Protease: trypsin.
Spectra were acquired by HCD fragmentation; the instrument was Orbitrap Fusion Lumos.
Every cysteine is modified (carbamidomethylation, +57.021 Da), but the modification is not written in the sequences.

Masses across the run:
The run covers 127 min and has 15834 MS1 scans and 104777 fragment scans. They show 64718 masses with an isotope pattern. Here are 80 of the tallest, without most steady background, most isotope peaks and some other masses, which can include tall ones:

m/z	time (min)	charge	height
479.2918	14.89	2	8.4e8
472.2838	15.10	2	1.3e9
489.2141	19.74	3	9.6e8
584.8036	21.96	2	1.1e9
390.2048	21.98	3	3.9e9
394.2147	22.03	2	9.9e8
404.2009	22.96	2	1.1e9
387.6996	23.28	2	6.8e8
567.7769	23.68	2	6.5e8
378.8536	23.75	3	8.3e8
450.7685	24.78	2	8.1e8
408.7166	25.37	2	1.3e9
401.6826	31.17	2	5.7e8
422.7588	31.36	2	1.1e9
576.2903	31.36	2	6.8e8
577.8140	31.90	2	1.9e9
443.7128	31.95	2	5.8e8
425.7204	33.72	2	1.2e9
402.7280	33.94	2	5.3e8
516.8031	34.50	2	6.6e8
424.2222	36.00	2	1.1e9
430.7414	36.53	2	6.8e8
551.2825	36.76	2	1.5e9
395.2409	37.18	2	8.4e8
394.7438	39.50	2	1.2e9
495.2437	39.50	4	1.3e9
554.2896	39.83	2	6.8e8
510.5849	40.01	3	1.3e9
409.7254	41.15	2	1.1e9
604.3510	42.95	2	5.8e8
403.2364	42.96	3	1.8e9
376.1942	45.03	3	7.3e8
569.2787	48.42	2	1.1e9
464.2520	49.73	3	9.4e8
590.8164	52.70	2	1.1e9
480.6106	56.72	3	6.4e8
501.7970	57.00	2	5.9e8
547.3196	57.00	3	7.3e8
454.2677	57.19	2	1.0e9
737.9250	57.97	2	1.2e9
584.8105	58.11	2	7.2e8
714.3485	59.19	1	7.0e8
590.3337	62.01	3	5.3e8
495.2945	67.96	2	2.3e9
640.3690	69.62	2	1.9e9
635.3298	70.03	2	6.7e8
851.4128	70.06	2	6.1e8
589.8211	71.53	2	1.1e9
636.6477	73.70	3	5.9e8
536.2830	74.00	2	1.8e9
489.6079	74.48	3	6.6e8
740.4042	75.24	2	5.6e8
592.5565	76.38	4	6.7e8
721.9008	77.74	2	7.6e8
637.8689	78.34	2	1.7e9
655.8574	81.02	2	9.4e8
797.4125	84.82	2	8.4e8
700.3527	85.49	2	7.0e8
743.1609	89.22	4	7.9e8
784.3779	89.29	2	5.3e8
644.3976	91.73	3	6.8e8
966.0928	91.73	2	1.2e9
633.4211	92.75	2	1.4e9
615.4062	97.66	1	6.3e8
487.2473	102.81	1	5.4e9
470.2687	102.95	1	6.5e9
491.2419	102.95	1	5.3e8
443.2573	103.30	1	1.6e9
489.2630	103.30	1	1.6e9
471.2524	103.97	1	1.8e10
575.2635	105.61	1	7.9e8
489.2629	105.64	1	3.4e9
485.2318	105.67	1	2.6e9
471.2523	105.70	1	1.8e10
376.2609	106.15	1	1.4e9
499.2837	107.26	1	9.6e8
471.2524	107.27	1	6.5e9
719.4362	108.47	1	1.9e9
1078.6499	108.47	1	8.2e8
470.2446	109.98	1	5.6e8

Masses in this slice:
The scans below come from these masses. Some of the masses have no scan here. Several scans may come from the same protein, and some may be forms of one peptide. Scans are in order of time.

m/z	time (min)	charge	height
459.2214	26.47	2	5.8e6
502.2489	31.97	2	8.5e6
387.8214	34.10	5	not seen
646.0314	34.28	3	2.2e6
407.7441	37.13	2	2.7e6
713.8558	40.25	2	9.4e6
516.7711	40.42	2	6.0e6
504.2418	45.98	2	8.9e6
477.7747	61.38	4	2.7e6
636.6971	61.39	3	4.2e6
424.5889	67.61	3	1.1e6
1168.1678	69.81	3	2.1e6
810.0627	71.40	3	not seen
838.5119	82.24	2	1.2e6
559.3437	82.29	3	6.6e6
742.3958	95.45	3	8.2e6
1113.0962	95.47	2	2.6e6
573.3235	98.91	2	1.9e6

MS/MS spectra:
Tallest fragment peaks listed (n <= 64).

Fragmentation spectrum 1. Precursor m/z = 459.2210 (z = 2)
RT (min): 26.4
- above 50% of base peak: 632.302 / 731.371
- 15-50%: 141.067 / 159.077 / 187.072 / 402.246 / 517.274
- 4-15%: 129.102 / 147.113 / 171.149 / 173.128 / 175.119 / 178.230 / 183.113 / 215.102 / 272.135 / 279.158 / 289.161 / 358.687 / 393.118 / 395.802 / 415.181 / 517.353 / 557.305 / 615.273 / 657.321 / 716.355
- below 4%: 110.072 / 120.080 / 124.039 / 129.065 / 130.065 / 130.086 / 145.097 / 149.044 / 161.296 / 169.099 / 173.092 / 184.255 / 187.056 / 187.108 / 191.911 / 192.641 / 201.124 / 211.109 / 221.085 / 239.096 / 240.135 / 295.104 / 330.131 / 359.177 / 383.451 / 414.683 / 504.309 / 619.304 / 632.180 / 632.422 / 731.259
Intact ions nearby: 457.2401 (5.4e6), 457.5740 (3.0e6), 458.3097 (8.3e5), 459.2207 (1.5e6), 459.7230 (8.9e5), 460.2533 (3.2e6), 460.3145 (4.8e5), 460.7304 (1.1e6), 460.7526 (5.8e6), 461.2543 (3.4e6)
Ions assigned: y5 (632.30) | y6 (731.37) | a2 (159.08) | b2 (187.07) | y4 (517.27) | y3 (402.25) | y1 (175.12) | y2 (289.16) | int(VD) (215.10) | y2-NH3 (272.14) | y5-NH3 (615.27) | int(VDD) (330.13) | int(VD-CO) (187.11)
Putative peptide: GEVDDLNR, probability 99%

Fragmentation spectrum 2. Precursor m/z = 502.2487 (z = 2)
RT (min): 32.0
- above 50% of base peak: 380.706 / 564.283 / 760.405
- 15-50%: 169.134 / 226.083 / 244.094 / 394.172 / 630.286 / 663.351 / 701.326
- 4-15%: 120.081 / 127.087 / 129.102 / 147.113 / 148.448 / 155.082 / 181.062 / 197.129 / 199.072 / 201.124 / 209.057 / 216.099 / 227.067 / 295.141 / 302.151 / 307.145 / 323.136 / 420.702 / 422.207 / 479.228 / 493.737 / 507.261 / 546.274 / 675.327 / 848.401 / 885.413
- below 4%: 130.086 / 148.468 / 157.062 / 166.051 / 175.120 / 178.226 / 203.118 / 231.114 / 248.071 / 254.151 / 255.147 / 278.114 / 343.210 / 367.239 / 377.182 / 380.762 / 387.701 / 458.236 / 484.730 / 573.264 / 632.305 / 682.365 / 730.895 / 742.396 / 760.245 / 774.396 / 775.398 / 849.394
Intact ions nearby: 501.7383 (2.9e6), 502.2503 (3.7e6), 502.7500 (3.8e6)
Ions assigned: y5 (564.28) | y7 (760.41) | y7^2 (380.71) | b2-H2O (226.08) | int(PV-CO) (169.13) | y6 (663.35) | b2 (244.09) | b3-H2O (323.14) | y4 (507.26) | int(PV) (197.13) | y1 (147.11) | y2 (307.15) | int(LS) (201.12) | a2 (216.10) | b5-H2O (479.23) | y5-H2O (546.27) | precursor-NH3^2 (493.74) | y1-H2O (129.10) | b4-H2O (422.21) | b2-NH3 (227.07) | y7-H2O (742.40) | y1-NH3 (130.09) | int(SC) (248.07) | int(PVG) (254.15)
Putative peptide: ENPVGLSCK, probability 99%

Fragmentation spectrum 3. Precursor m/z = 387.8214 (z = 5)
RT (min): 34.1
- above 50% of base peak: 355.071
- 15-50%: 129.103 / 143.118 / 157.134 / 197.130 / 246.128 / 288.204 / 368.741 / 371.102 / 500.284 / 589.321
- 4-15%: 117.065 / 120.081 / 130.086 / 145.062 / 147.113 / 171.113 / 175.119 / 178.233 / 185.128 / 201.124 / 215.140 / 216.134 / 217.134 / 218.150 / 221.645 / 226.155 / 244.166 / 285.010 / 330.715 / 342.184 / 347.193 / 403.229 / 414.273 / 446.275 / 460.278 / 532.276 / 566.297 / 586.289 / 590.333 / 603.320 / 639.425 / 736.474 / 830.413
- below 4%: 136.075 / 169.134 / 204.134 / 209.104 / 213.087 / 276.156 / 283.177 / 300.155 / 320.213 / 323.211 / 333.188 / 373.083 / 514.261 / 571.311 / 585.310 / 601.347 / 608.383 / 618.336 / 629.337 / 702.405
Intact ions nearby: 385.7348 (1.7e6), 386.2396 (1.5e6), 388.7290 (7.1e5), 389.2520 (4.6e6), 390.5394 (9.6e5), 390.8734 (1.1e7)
Ions assigned: y1-H2O (129.10) | y7^2 (368.74) | y7 (736.47) | y4 (414.27) | y1 (147.11) | imm(F) (120.08) | y6 (639.43) | b2 (145.06) | a2 (117.07) | y1-NH3 (130.09) | y2 (218.15) | y2-NH3 (201.12) | b7-H2O^2 (342.18) | y6^2 (320.21)
Putative peptide: SGPKPFSASKPDPPKPVAK, probability 90%

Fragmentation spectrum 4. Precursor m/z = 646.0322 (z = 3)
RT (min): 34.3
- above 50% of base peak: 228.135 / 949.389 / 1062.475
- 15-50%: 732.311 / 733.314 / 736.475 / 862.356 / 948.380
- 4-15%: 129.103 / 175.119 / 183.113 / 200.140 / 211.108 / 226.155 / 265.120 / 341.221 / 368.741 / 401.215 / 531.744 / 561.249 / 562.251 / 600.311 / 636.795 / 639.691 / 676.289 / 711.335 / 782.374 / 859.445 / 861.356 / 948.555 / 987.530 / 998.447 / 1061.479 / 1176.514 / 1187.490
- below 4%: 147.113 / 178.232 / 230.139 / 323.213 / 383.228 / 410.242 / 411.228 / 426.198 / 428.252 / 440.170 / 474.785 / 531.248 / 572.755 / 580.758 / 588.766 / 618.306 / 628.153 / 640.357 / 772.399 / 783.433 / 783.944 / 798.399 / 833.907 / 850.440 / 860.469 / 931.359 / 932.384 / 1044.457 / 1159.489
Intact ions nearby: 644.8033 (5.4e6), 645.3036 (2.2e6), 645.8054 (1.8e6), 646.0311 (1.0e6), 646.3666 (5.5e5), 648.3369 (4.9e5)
Ions assigned: y7 (736.48) | y2-H2O (200.14) | b12^2 (600.31) | y1-H2O (129.10) | b9 (859.45) | y9 (948.56) | precursor-H2O^3 (639.69) | y7^2 (368.74) | b10 (987.53) | b8 (772.40) | y9^2 (474.79) | y15^2 (783.43) | y1 (147.11)
Putative peptide: SGPKPFSASKPDPPKPVAK via the M+1 peak, probability 75%

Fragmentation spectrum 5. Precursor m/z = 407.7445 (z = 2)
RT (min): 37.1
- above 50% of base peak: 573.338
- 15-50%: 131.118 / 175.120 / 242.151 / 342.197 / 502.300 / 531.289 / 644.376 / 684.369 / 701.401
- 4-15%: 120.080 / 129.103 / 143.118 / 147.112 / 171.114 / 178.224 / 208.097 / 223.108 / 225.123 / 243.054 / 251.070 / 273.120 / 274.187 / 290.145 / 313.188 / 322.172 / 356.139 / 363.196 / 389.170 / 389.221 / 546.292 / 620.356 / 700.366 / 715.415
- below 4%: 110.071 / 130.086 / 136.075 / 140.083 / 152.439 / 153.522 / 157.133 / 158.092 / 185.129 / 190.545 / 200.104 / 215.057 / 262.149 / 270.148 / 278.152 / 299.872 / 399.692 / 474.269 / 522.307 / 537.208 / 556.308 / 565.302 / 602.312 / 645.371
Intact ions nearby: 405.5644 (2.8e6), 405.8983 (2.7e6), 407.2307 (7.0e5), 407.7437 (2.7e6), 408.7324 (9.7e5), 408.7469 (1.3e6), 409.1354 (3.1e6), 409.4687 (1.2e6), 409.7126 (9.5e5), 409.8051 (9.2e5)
Ions assigned: y5 (573.34) | y1 (175.12) | y6-NH3 (684.37) | b2 (242.15) | y6-H2O^2 (342.20) | y4 (502.30) | y6 (701.40) | b2-NH3 (225.12) | y2 (290.15) | b3 (313.19) | y2-NH3 (273.12) | int(AL-CO) (157.13) | int(AL) (185.13) | y5-NH3 (556.31) | y1-NH3 (158.09) | int(QA) (200.10)
Putative peptide: LQALVDR, probability 99%

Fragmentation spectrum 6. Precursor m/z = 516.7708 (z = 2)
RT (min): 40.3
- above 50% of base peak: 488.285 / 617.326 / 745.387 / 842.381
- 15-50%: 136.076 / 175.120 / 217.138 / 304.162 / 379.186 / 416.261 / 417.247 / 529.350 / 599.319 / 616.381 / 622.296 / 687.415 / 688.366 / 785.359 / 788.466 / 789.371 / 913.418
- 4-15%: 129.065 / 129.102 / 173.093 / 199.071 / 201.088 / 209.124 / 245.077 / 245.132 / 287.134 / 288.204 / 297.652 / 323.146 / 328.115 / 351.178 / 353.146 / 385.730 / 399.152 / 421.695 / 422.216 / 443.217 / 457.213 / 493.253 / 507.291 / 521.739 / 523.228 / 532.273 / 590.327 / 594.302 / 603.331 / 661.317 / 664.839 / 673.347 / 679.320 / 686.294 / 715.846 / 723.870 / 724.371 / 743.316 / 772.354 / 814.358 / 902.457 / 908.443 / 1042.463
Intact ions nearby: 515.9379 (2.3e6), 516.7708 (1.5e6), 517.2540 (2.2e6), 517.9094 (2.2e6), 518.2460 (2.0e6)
Ions assigned: y5 (616.38) | y1 (175.12) | y6 (687.42) | y7 (788.47) | y4 (529.35) | y3 (416.26) | b3-H2O (328.12) | y2 (288.20) | b2 (245.08) | b4-H2O (399.15) | y7-H2O^2 (385.73)
Putative peptide: EDTASLQIR, probability 99%
Probable second peptide in the scan: MLQEDELR [z=2] - b2 (245.13) | y3 (417.25) | y4 (532.27) | y5 (661.32) | y7 (902.46)

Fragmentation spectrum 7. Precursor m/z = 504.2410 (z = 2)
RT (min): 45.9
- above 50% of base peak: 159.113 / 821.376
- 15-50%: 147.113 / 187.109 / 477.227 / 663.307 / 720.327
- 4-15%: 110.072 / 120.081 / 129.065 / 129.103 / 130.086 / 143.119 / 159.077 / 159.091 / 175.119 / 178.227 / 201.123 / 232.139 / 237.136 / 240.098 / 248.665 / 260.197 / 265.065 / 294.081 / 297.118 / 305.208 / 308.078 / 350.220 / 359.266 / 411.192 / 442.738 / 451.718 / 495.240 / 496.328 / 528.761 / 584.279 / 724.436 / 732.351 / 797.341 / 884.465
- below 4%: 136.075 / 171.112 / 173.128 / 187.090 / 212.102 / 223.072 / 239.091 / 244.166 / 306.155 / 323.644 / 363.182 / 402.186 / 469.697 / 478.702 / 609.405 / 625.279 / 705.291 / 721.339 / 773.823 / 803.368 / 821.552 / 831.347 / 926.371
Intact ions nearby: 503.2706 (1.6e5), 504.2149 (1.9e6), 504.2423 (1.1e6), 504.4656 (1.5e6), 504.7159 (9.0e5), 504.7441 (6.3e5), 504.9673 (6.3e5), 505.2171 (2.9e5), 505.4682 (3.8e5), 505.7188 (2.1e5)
Ions assigned: y7 (821.38) | a2 (159.11) | y6 (720.33) | y4 (477.23) | b2 (187.11) | y5 (663.31) | y7^2 (411.19) | int(VT) (201.12) | precursor-H2O^2 (495.24) | imm(W) (159.09) | y8-H2O^2 (451.72) | int(TG) (159.08) | y1 (175.12) | y2 (232.14) | y3 (363.18) | y7-H2O^2 (402.19) | y7-H2O (803.37) | int(VT-CO) (173.13) | y5-NH3^2 (323.64)
Putative peptide: SVTGWNMGR, probability 99%

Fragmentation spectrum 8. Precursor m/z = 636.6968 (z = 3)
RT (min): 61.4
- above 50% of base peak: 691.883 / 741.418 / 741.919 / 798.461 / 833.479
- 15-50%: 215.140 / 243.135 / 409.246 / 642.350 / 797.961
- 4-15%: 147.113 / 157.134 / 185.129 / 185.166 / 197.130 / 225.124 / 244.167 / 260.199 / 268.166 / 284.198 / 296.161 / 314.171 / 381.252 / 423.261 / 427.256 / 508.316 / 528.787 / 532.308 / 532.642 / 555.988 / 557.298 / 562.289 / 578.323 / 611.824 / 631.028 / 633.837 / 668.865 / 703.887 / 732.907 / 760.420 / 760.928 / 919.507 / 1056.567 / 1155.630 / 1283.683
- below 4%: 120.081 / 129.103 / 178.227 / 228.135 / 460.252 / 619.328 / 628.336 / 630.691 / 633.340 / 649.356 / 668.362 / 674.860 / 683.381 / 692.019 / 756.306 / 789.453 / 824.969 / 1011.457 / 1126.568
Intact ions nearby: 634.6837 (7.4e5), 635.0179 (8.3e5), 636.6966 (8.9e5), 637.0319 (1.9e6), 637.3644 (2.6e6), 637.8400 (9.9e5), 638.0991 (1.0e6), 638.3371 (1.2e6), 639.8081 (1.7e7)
Ions assigned: y12^2 iso1 (741.92) | y12^2 (741.42) | y11^2 (691.88) | y14^2 (833.48) | y13^2 iso1 (798.46) | a2 (215.14) | y13^2 (797.96) | y10^2 (642.35) | b2 (243.14) | b4-H2O (409.25) | b3 (314.17) | y8 (1056.57) | y9^2 (578.32) | b3-H2O (296.16) | y10 (1283.68) | b2-H2O (225.12) | y13^3 iso1 (532.64) | y7 (919.51) | y9 (1155.63) | y10-NH3^2 (633.84) | y1 (147.11) | int(LA-CO) (157.13) | precursor-NH3^3 (631.03) | int(LA) (185.13) | y14^3 (555.99) | y3 (423.26) | y8^2 (528.79) | y12-NH3^2 (732.91) | b5-H2O (508.32) | y2 (260.20) | int(ALV) (284.20) | y13^3 (532.31) | b4 (427.26) | y13-NH3^2 (789.45) | precursor-H2O^3 (630.69) | y1-H2O (129.10) | y5 (649.36) | y11-NH3^2 (683.38) | int(VQ) (228.14) | y14-NH3^2 (824.97) | y7^2 (460.25) | y10-H2O^2 (633.34)
Putative peptide: ELALVVQVHNRPEYLK, probability 99%

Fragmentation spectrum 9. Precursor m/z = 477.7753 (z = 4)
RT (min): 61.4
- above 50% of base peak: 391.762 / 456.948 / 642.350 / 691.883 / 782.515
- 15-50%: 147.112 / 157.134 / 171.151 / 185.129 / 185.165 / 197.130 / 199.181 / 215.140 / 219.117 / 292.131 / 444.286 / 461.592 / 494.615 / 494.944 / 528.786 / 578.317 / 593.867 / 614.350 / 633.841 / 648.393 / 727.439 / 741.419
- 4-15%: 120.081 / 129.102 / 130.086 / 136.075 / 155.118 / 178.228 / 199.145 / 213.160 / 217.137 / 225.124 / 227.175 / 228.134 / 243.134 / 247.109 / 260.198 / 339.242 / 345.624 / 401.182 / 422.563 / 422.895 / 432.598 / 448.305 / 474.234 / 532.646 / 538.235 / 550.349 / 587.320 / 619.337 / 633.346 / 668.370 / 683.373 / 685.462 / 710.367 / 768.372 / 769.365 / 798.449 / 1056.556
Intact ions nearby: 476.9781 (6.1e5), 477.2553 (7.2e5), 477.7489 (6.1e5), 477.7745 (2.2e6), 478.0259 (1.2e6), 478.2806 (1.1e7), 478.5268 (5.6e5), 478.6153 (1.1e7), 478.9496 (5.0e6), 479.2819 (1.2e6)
The same neutral mass as scan 8, in a different charge state and at about the same time. The peaks in common include that scan's y1, y2, y8, y8^2, y9^2, y10^2, y11^2 and y12^2.
Ions assigned: y11^2 (691.88) | y10^2 (642.35) | y12^2 (741.42) | y9^2 (578.32) | a2 (215.14) | y10-NH3^2 (633.84) | y11^3 (461.59) | y12^3 (494.62) | y8^2 (528.79) | y1 (147.11) | y1-H2O (129.10) | y8 (1056.56) | y10-H2O^2 (633.35) | y1-NH3 (130.09) | y11-NH3^2 (683.37) | y2 (260.20) | b2 (243.13) | imm(Y) (136.08) | b2-H2O (225.12)
Putative peptide: ELALVVQVHNRPEYLK, probability 99%
Probable second peptide in the scan: M[+15.9949]VSGFIPLKPTVK [z=3] - y4 (444.29) | b5 (538.24) | y6 (685.46) | y7 (782.52)

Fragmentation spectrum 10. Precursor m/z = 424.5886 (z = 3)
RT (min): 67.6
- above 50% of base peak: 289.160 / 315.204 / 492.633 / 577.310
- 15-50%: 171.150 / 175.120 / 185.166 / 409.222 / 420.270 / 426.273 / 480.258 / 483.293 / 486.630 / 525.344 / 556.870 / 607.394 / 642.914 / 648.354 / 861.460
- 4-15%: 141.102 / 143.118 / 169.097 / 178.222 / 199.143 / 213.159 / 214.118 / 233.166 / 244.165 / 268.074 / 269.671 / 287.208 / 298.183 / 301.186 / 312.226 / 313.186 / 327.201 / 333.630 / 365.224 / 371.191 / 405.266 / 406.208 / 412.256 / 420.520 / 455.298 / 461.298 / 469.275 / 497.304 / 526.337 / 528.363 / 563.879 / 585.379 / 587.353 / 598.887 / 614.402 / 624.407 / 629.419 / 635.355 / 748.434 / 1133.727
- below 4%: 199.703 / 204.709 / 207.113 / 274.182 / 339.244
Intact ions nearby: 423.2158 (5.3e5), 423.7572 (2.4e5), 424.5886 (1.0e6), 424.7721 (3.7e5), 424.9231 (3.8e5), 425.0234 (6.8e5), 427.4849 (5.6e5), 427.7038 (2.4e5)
Ions assigned: y5 (577.31) | y5^2 (289.16) | y4 (480.26) | y9 (861.46) | b6 (525.34) | y1 (175.12) | y3 (409.22) | a2 (171.15) | y6 (648.35) | b2 (199.14) | int(VGGV) (313.19) | b3 (312.23) | int(VGG) (214.12) | b7 (624.41)
Putative peptide: VVLVGGVAPASFR, probability 99%

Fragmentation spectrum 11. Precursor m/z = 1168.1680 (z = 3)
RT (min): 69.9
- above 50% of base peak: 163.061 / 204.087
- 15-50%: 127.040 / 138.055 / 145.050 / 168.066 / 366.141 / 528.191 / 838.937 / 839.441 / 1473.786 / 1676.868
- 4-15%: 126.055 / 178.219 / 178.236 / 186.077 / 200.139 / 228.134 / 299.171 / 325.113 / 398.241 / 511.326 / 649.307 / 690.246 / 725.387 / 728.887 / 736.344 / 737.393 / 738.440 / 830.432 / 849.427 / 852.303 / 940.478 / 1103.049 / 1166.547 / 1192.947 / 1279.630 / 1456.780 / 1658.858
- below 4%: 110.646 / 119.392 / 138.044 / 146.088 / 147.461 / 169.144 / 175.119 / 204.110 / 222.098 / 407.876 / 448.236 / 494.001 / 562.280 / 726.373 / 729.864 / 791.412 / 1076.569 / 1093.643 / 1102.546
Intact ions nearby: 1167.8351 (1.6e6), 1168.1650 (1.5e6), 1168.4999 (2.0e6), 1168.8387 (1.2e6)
Ions assigned: HexNAc oxonium (204.09) | Y1 (1676.87) | HexHexNAc oxonium (366.14) | Y1^2 iso1 (839.44) | Y1^2 (838.94) | HexNAc fragment oxonium (138.06) | HexNAc-2H2O oxonium (168.07) | Hex2HexNAc oxonium (528.19) | Y0 (1473.79) | y6 (736.34) | HexNAc-H2O oxonium (186.08) | b4 (398.24) | Y2^2 (940.48) | Y0^2 (737.39) | b3 (299.17) | b2 (228.13) | y5 (649.31) | y7 (849.43) | b5 (511.33) | a2 (200.14) | Y4^2 iso1 (1103.05) | y4 (562.28) | y1 (175.12) | y3 (448.24) | y9 (1076.57) | Y4^2 (1102.55)
Putative peptide: NLAVLN[+2026.6870]LSSNCLR via the M+2 peak, probability 90%

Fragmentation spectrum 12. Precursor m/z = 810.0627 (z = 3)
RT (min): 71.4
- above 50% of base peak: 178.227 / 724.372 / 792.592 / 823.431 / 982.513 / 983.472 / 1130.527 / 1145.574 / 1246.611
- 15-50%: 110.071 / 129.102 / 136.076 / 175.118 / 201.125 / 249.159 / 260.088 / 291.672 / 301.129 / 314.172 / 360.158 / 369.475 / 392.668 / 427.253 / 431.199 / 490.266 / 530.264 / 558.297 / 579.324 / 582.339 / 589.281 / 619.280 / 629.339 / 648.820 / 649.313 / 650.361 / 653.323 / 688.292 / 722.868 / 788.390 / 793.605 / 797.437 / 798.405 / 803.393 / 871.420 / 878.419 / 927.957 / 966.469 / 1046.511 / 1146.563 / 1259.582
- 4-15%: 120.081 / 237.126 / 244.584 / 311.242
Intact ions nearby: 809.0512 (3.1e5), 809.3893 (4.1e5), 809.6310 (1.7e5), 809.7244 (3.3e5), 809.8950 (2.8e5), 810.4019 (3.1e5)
Ions assigned: y8 (983.47) | y6 (724.37) | y9 (1130.53) | y7 (823.43) | y5 (653.32) | y1 (175.12) | b10^2 (648.82) | b2 (301.13) | b14-H2O^2 (878.42) | imm(H) (110.07) | imm(Y) (136.08) | y4 (490.27) | y10 (1259.58) | precursor-H2O^3 (803.39) | y4-NH3^2 (237.13) | imm(F) (120.08)
Putative peptide: HYLKPYYTTEFCVAYSLDR via the M+2 peak, probability 99%

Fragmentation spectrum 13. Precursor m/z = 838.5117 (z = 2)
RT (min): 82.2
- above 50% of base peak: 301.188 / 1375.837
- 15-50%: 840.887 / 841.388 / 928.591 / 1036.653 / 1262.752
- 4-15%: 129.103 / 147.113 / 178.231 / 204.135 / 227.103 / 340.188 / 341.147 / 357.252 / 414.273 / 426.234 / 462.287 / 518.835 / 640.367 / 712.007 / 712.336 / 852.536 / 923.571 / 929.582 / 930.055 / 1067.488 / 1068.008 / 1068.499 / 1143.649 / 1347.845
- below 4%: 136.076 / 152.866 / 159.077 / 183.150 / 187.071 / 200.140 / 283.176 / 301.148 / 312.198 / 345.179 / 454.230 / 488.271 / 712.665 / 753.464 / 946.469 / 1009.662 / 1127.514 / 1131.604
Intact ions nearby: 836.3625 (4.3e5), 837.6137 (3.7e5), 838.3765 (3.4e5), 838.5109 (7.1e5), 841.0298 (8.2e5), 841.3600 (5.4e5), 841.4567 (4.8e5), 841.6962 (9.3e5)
Ions assigned: y3 (301.19) | b12 (1375.84) | b9 (1036.65) | b11 (1262.75) | y6 (640.37) | b8 (923.57) | int(PE) (227.10) | y4 (414.27) | a12 (1347.85) | y2 (204.14) | b8^2 (462.29) | int(LPE) (340.19) | y1 (147.11) | b9^2 (518.84) | b7 (852.54) | y1-H2O (129.10) | y3-H2O (283.18) | b6 (753.46)
Putative peptide: RLLLQEVALPEIPGK, probability 99%

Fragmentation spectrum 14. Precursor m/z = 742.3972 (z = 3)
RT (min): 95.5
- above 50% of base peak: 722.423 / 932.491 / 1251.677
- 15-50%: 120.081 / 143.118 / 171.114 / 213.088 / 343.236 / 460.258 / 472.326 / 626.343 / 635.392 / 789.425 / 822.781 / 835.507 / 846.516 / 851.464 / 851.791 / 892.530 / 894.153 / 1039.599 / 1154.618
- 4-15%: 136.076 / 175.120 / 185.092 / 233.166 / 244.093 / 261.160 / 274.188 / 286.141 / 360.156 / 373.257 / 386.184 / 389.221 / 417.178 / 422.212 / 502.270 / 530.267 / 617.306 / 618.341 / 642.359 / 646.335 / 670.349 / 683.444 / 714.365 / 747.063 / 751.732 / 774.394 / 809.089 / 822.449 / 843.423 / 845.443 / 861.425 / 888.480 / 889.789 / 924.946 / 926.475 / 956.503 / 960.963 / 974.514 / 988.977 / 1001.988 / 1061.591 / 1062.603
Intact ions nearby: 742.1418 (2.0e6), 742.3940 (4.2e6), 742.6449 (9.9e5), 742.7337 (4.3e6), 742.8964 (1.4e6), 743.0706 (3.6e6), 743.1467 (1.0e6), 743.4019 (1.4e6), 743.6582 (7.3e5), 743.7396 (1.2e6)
Ions assigned: y6 (722.42) | y11 (1251.68) | int(GI-CO) (143.12) | y8 (892.53) | y11^2 (626.34) | y9 (1039.60) | y5 (635.39) | int(PD) (213.09) | int(GI) (171.11) | y7 (835.51) | y4 (472.33) | y10 (1154.62) | imm(F) (120.08) | b4 (460.26) | b8 (974.51) | b7 (861.43) | b7-H2O (843.42) | y3 (373.26) | a2 (233.17) | imm(Y) (136.08) | b3 (389.22) | b5 (646.34) | int(PDFG) (417.18) | b8-H2O (956.50) | b6 (774.39) | int(PDF) (360.16) | int(PDFGI) (530.27) | y1 (175.12) | b2 (261.16) | a5 (618.34) | int(QAW) (386.18) | y2 (274.19) | int(PD-CO) (185.09)
Putative peptide: FIQAWQSLPDFGISYVVVR, probability 99%

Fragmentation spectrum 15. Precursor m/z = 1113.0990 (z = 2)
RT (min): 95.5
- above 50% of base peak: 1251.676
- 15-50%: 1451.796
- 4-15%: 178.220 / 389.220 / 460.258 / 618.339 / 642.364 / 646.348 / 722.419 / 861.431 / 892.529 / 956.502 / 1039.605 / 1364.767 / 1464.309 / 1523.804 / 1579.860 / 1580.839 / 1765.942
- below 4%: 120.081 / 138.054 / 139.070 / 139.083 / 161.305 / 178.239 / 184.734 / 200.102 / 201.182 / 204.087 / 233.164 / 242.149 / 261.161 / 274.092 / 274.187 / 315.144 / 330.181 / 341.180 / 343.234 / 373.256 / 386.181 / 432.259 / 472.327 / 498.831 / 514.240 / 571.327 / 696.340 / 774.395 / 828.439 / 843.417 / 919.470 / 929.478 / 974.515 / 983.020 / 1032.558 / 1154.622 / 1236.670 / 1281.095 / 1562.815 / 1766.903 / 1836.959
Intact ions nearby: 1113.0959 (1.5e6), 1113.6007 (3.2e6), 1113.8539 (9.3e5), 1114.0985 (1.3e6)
The same neutral mass as scan 14, in a different charge state and at about the same time. Recurring here: that scan's y2, y3, y4, y6, y8, y9, y10 and y11.
Ions assigned: y11 (1251.68) | y13 (1451.80) | y14 (1579.86) | y12 (1364.77) | b4 (460.26) | b3 (389.22) | y9 (1039.61) | y8 (892.53) | y15 (1765.94) | b5 (646.35) | y6 (722.42) | b7 (861.43) | a5 (618.34) | b8-H2O (956.50) | b8 (974.52) | y14-NH3 (1562.82) | y10 (1154.62) | a2 (233.16) | y16 (1836.96) | int(QA) (200.10) | b6 (774.40) | y3 (373.26) | int(QAWQ) (514.24) | int(WQ) (315.14) | b7-H2O (843.42) | int(QAW) (386.18) | y2 (274.19) | int(IQ) (242.15) | b2 (261.16) | imm(F) (120.08) | y17^2 (983.02) | a4 (432.26) | y4 (472.33)
Putative peptide: FIQAWQSLPDFGISYVVVR, probability 99%

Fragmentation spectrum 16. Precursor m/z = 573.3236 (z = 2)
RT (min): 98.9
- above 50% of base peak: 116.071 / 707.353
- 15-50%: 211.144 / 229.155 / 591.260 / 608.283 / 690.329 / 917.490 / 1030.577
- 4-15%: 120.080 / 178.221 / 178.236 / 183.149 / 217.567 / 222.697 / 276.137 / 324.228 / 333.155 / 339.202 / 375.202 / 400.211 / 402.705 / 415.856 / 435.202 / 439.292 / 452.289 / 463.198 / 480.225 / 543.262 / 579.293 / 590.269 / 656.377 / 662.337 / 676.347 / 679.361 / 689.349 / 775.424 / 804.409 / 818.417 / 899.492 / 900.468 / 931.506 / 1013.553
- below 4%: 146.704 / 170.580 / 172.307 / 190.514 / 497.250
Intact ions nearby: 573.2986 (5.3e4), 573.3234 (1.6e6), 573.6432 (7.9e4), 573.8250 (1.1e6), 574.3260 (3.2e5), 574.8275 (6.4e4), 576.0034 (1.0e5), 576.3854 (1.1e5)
Ions assigned: y1 (116.07) | b6 (707.35) | b8 (917.49) | b6-NH3 (690.33) | y2 (229.16) | b5 (608.28) | b9 (1030.58) | b5-NH3 (591.26) | y2-H2O (211.14) | y3-H2O (324.23) | b6-H2O (689.35) | a6 (679.36) | int(FQ) (276.14) | y4 (439.29) | b8-NH3 (900.47) | b7 (804.41) | imm(F) (120.08) | b3 (333.16) | b9-NH3 (1013.55) | b4 (480.23) | b4-NH3 (463.20) | int(FQV) (375.20) | b5-H2O (590.27)
Putative peptide: QGFFQVPLLP, probability 99%

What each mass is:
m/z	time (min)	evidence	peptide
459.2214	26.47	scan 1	GEVDDLNR
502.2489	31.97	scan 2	ENPVGLSCK
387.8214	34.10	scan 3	SGPKPFSASKPDPPKPVAK
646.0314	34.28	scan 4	SGPKPFSASKPDPPKPVAK via the M+1 peak (uncertain)
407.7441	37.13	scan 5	LQALVDR
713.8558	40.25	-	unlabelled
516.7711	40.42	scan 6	EDTASLQIR
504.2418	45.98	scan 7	SVTGWNMGR
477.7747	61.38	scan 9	ELALVVQVHNRPEYLK
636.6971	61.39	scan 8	ELALVVQVHNRPEYLK
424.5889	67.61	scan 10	VVLVGGVAPASFR
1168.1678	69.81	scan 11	NLAVLN[+2026.6870]LSSNCLR via the M+2 peak
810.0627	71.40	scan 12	HYLKPYYTTEFCVAYSLDR via the M+2 peak
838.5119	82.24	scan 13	RLLLQEVALPEIPGK
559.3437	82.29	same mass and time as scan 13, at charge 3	RLLLQEVALPEIPGK
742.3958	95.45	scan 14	FIQAWQSLPDFGISYVVVR
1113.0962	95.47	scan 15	FIQAWQSLPDFGISYVVVR
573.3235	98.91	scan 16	QGFFQVPLLP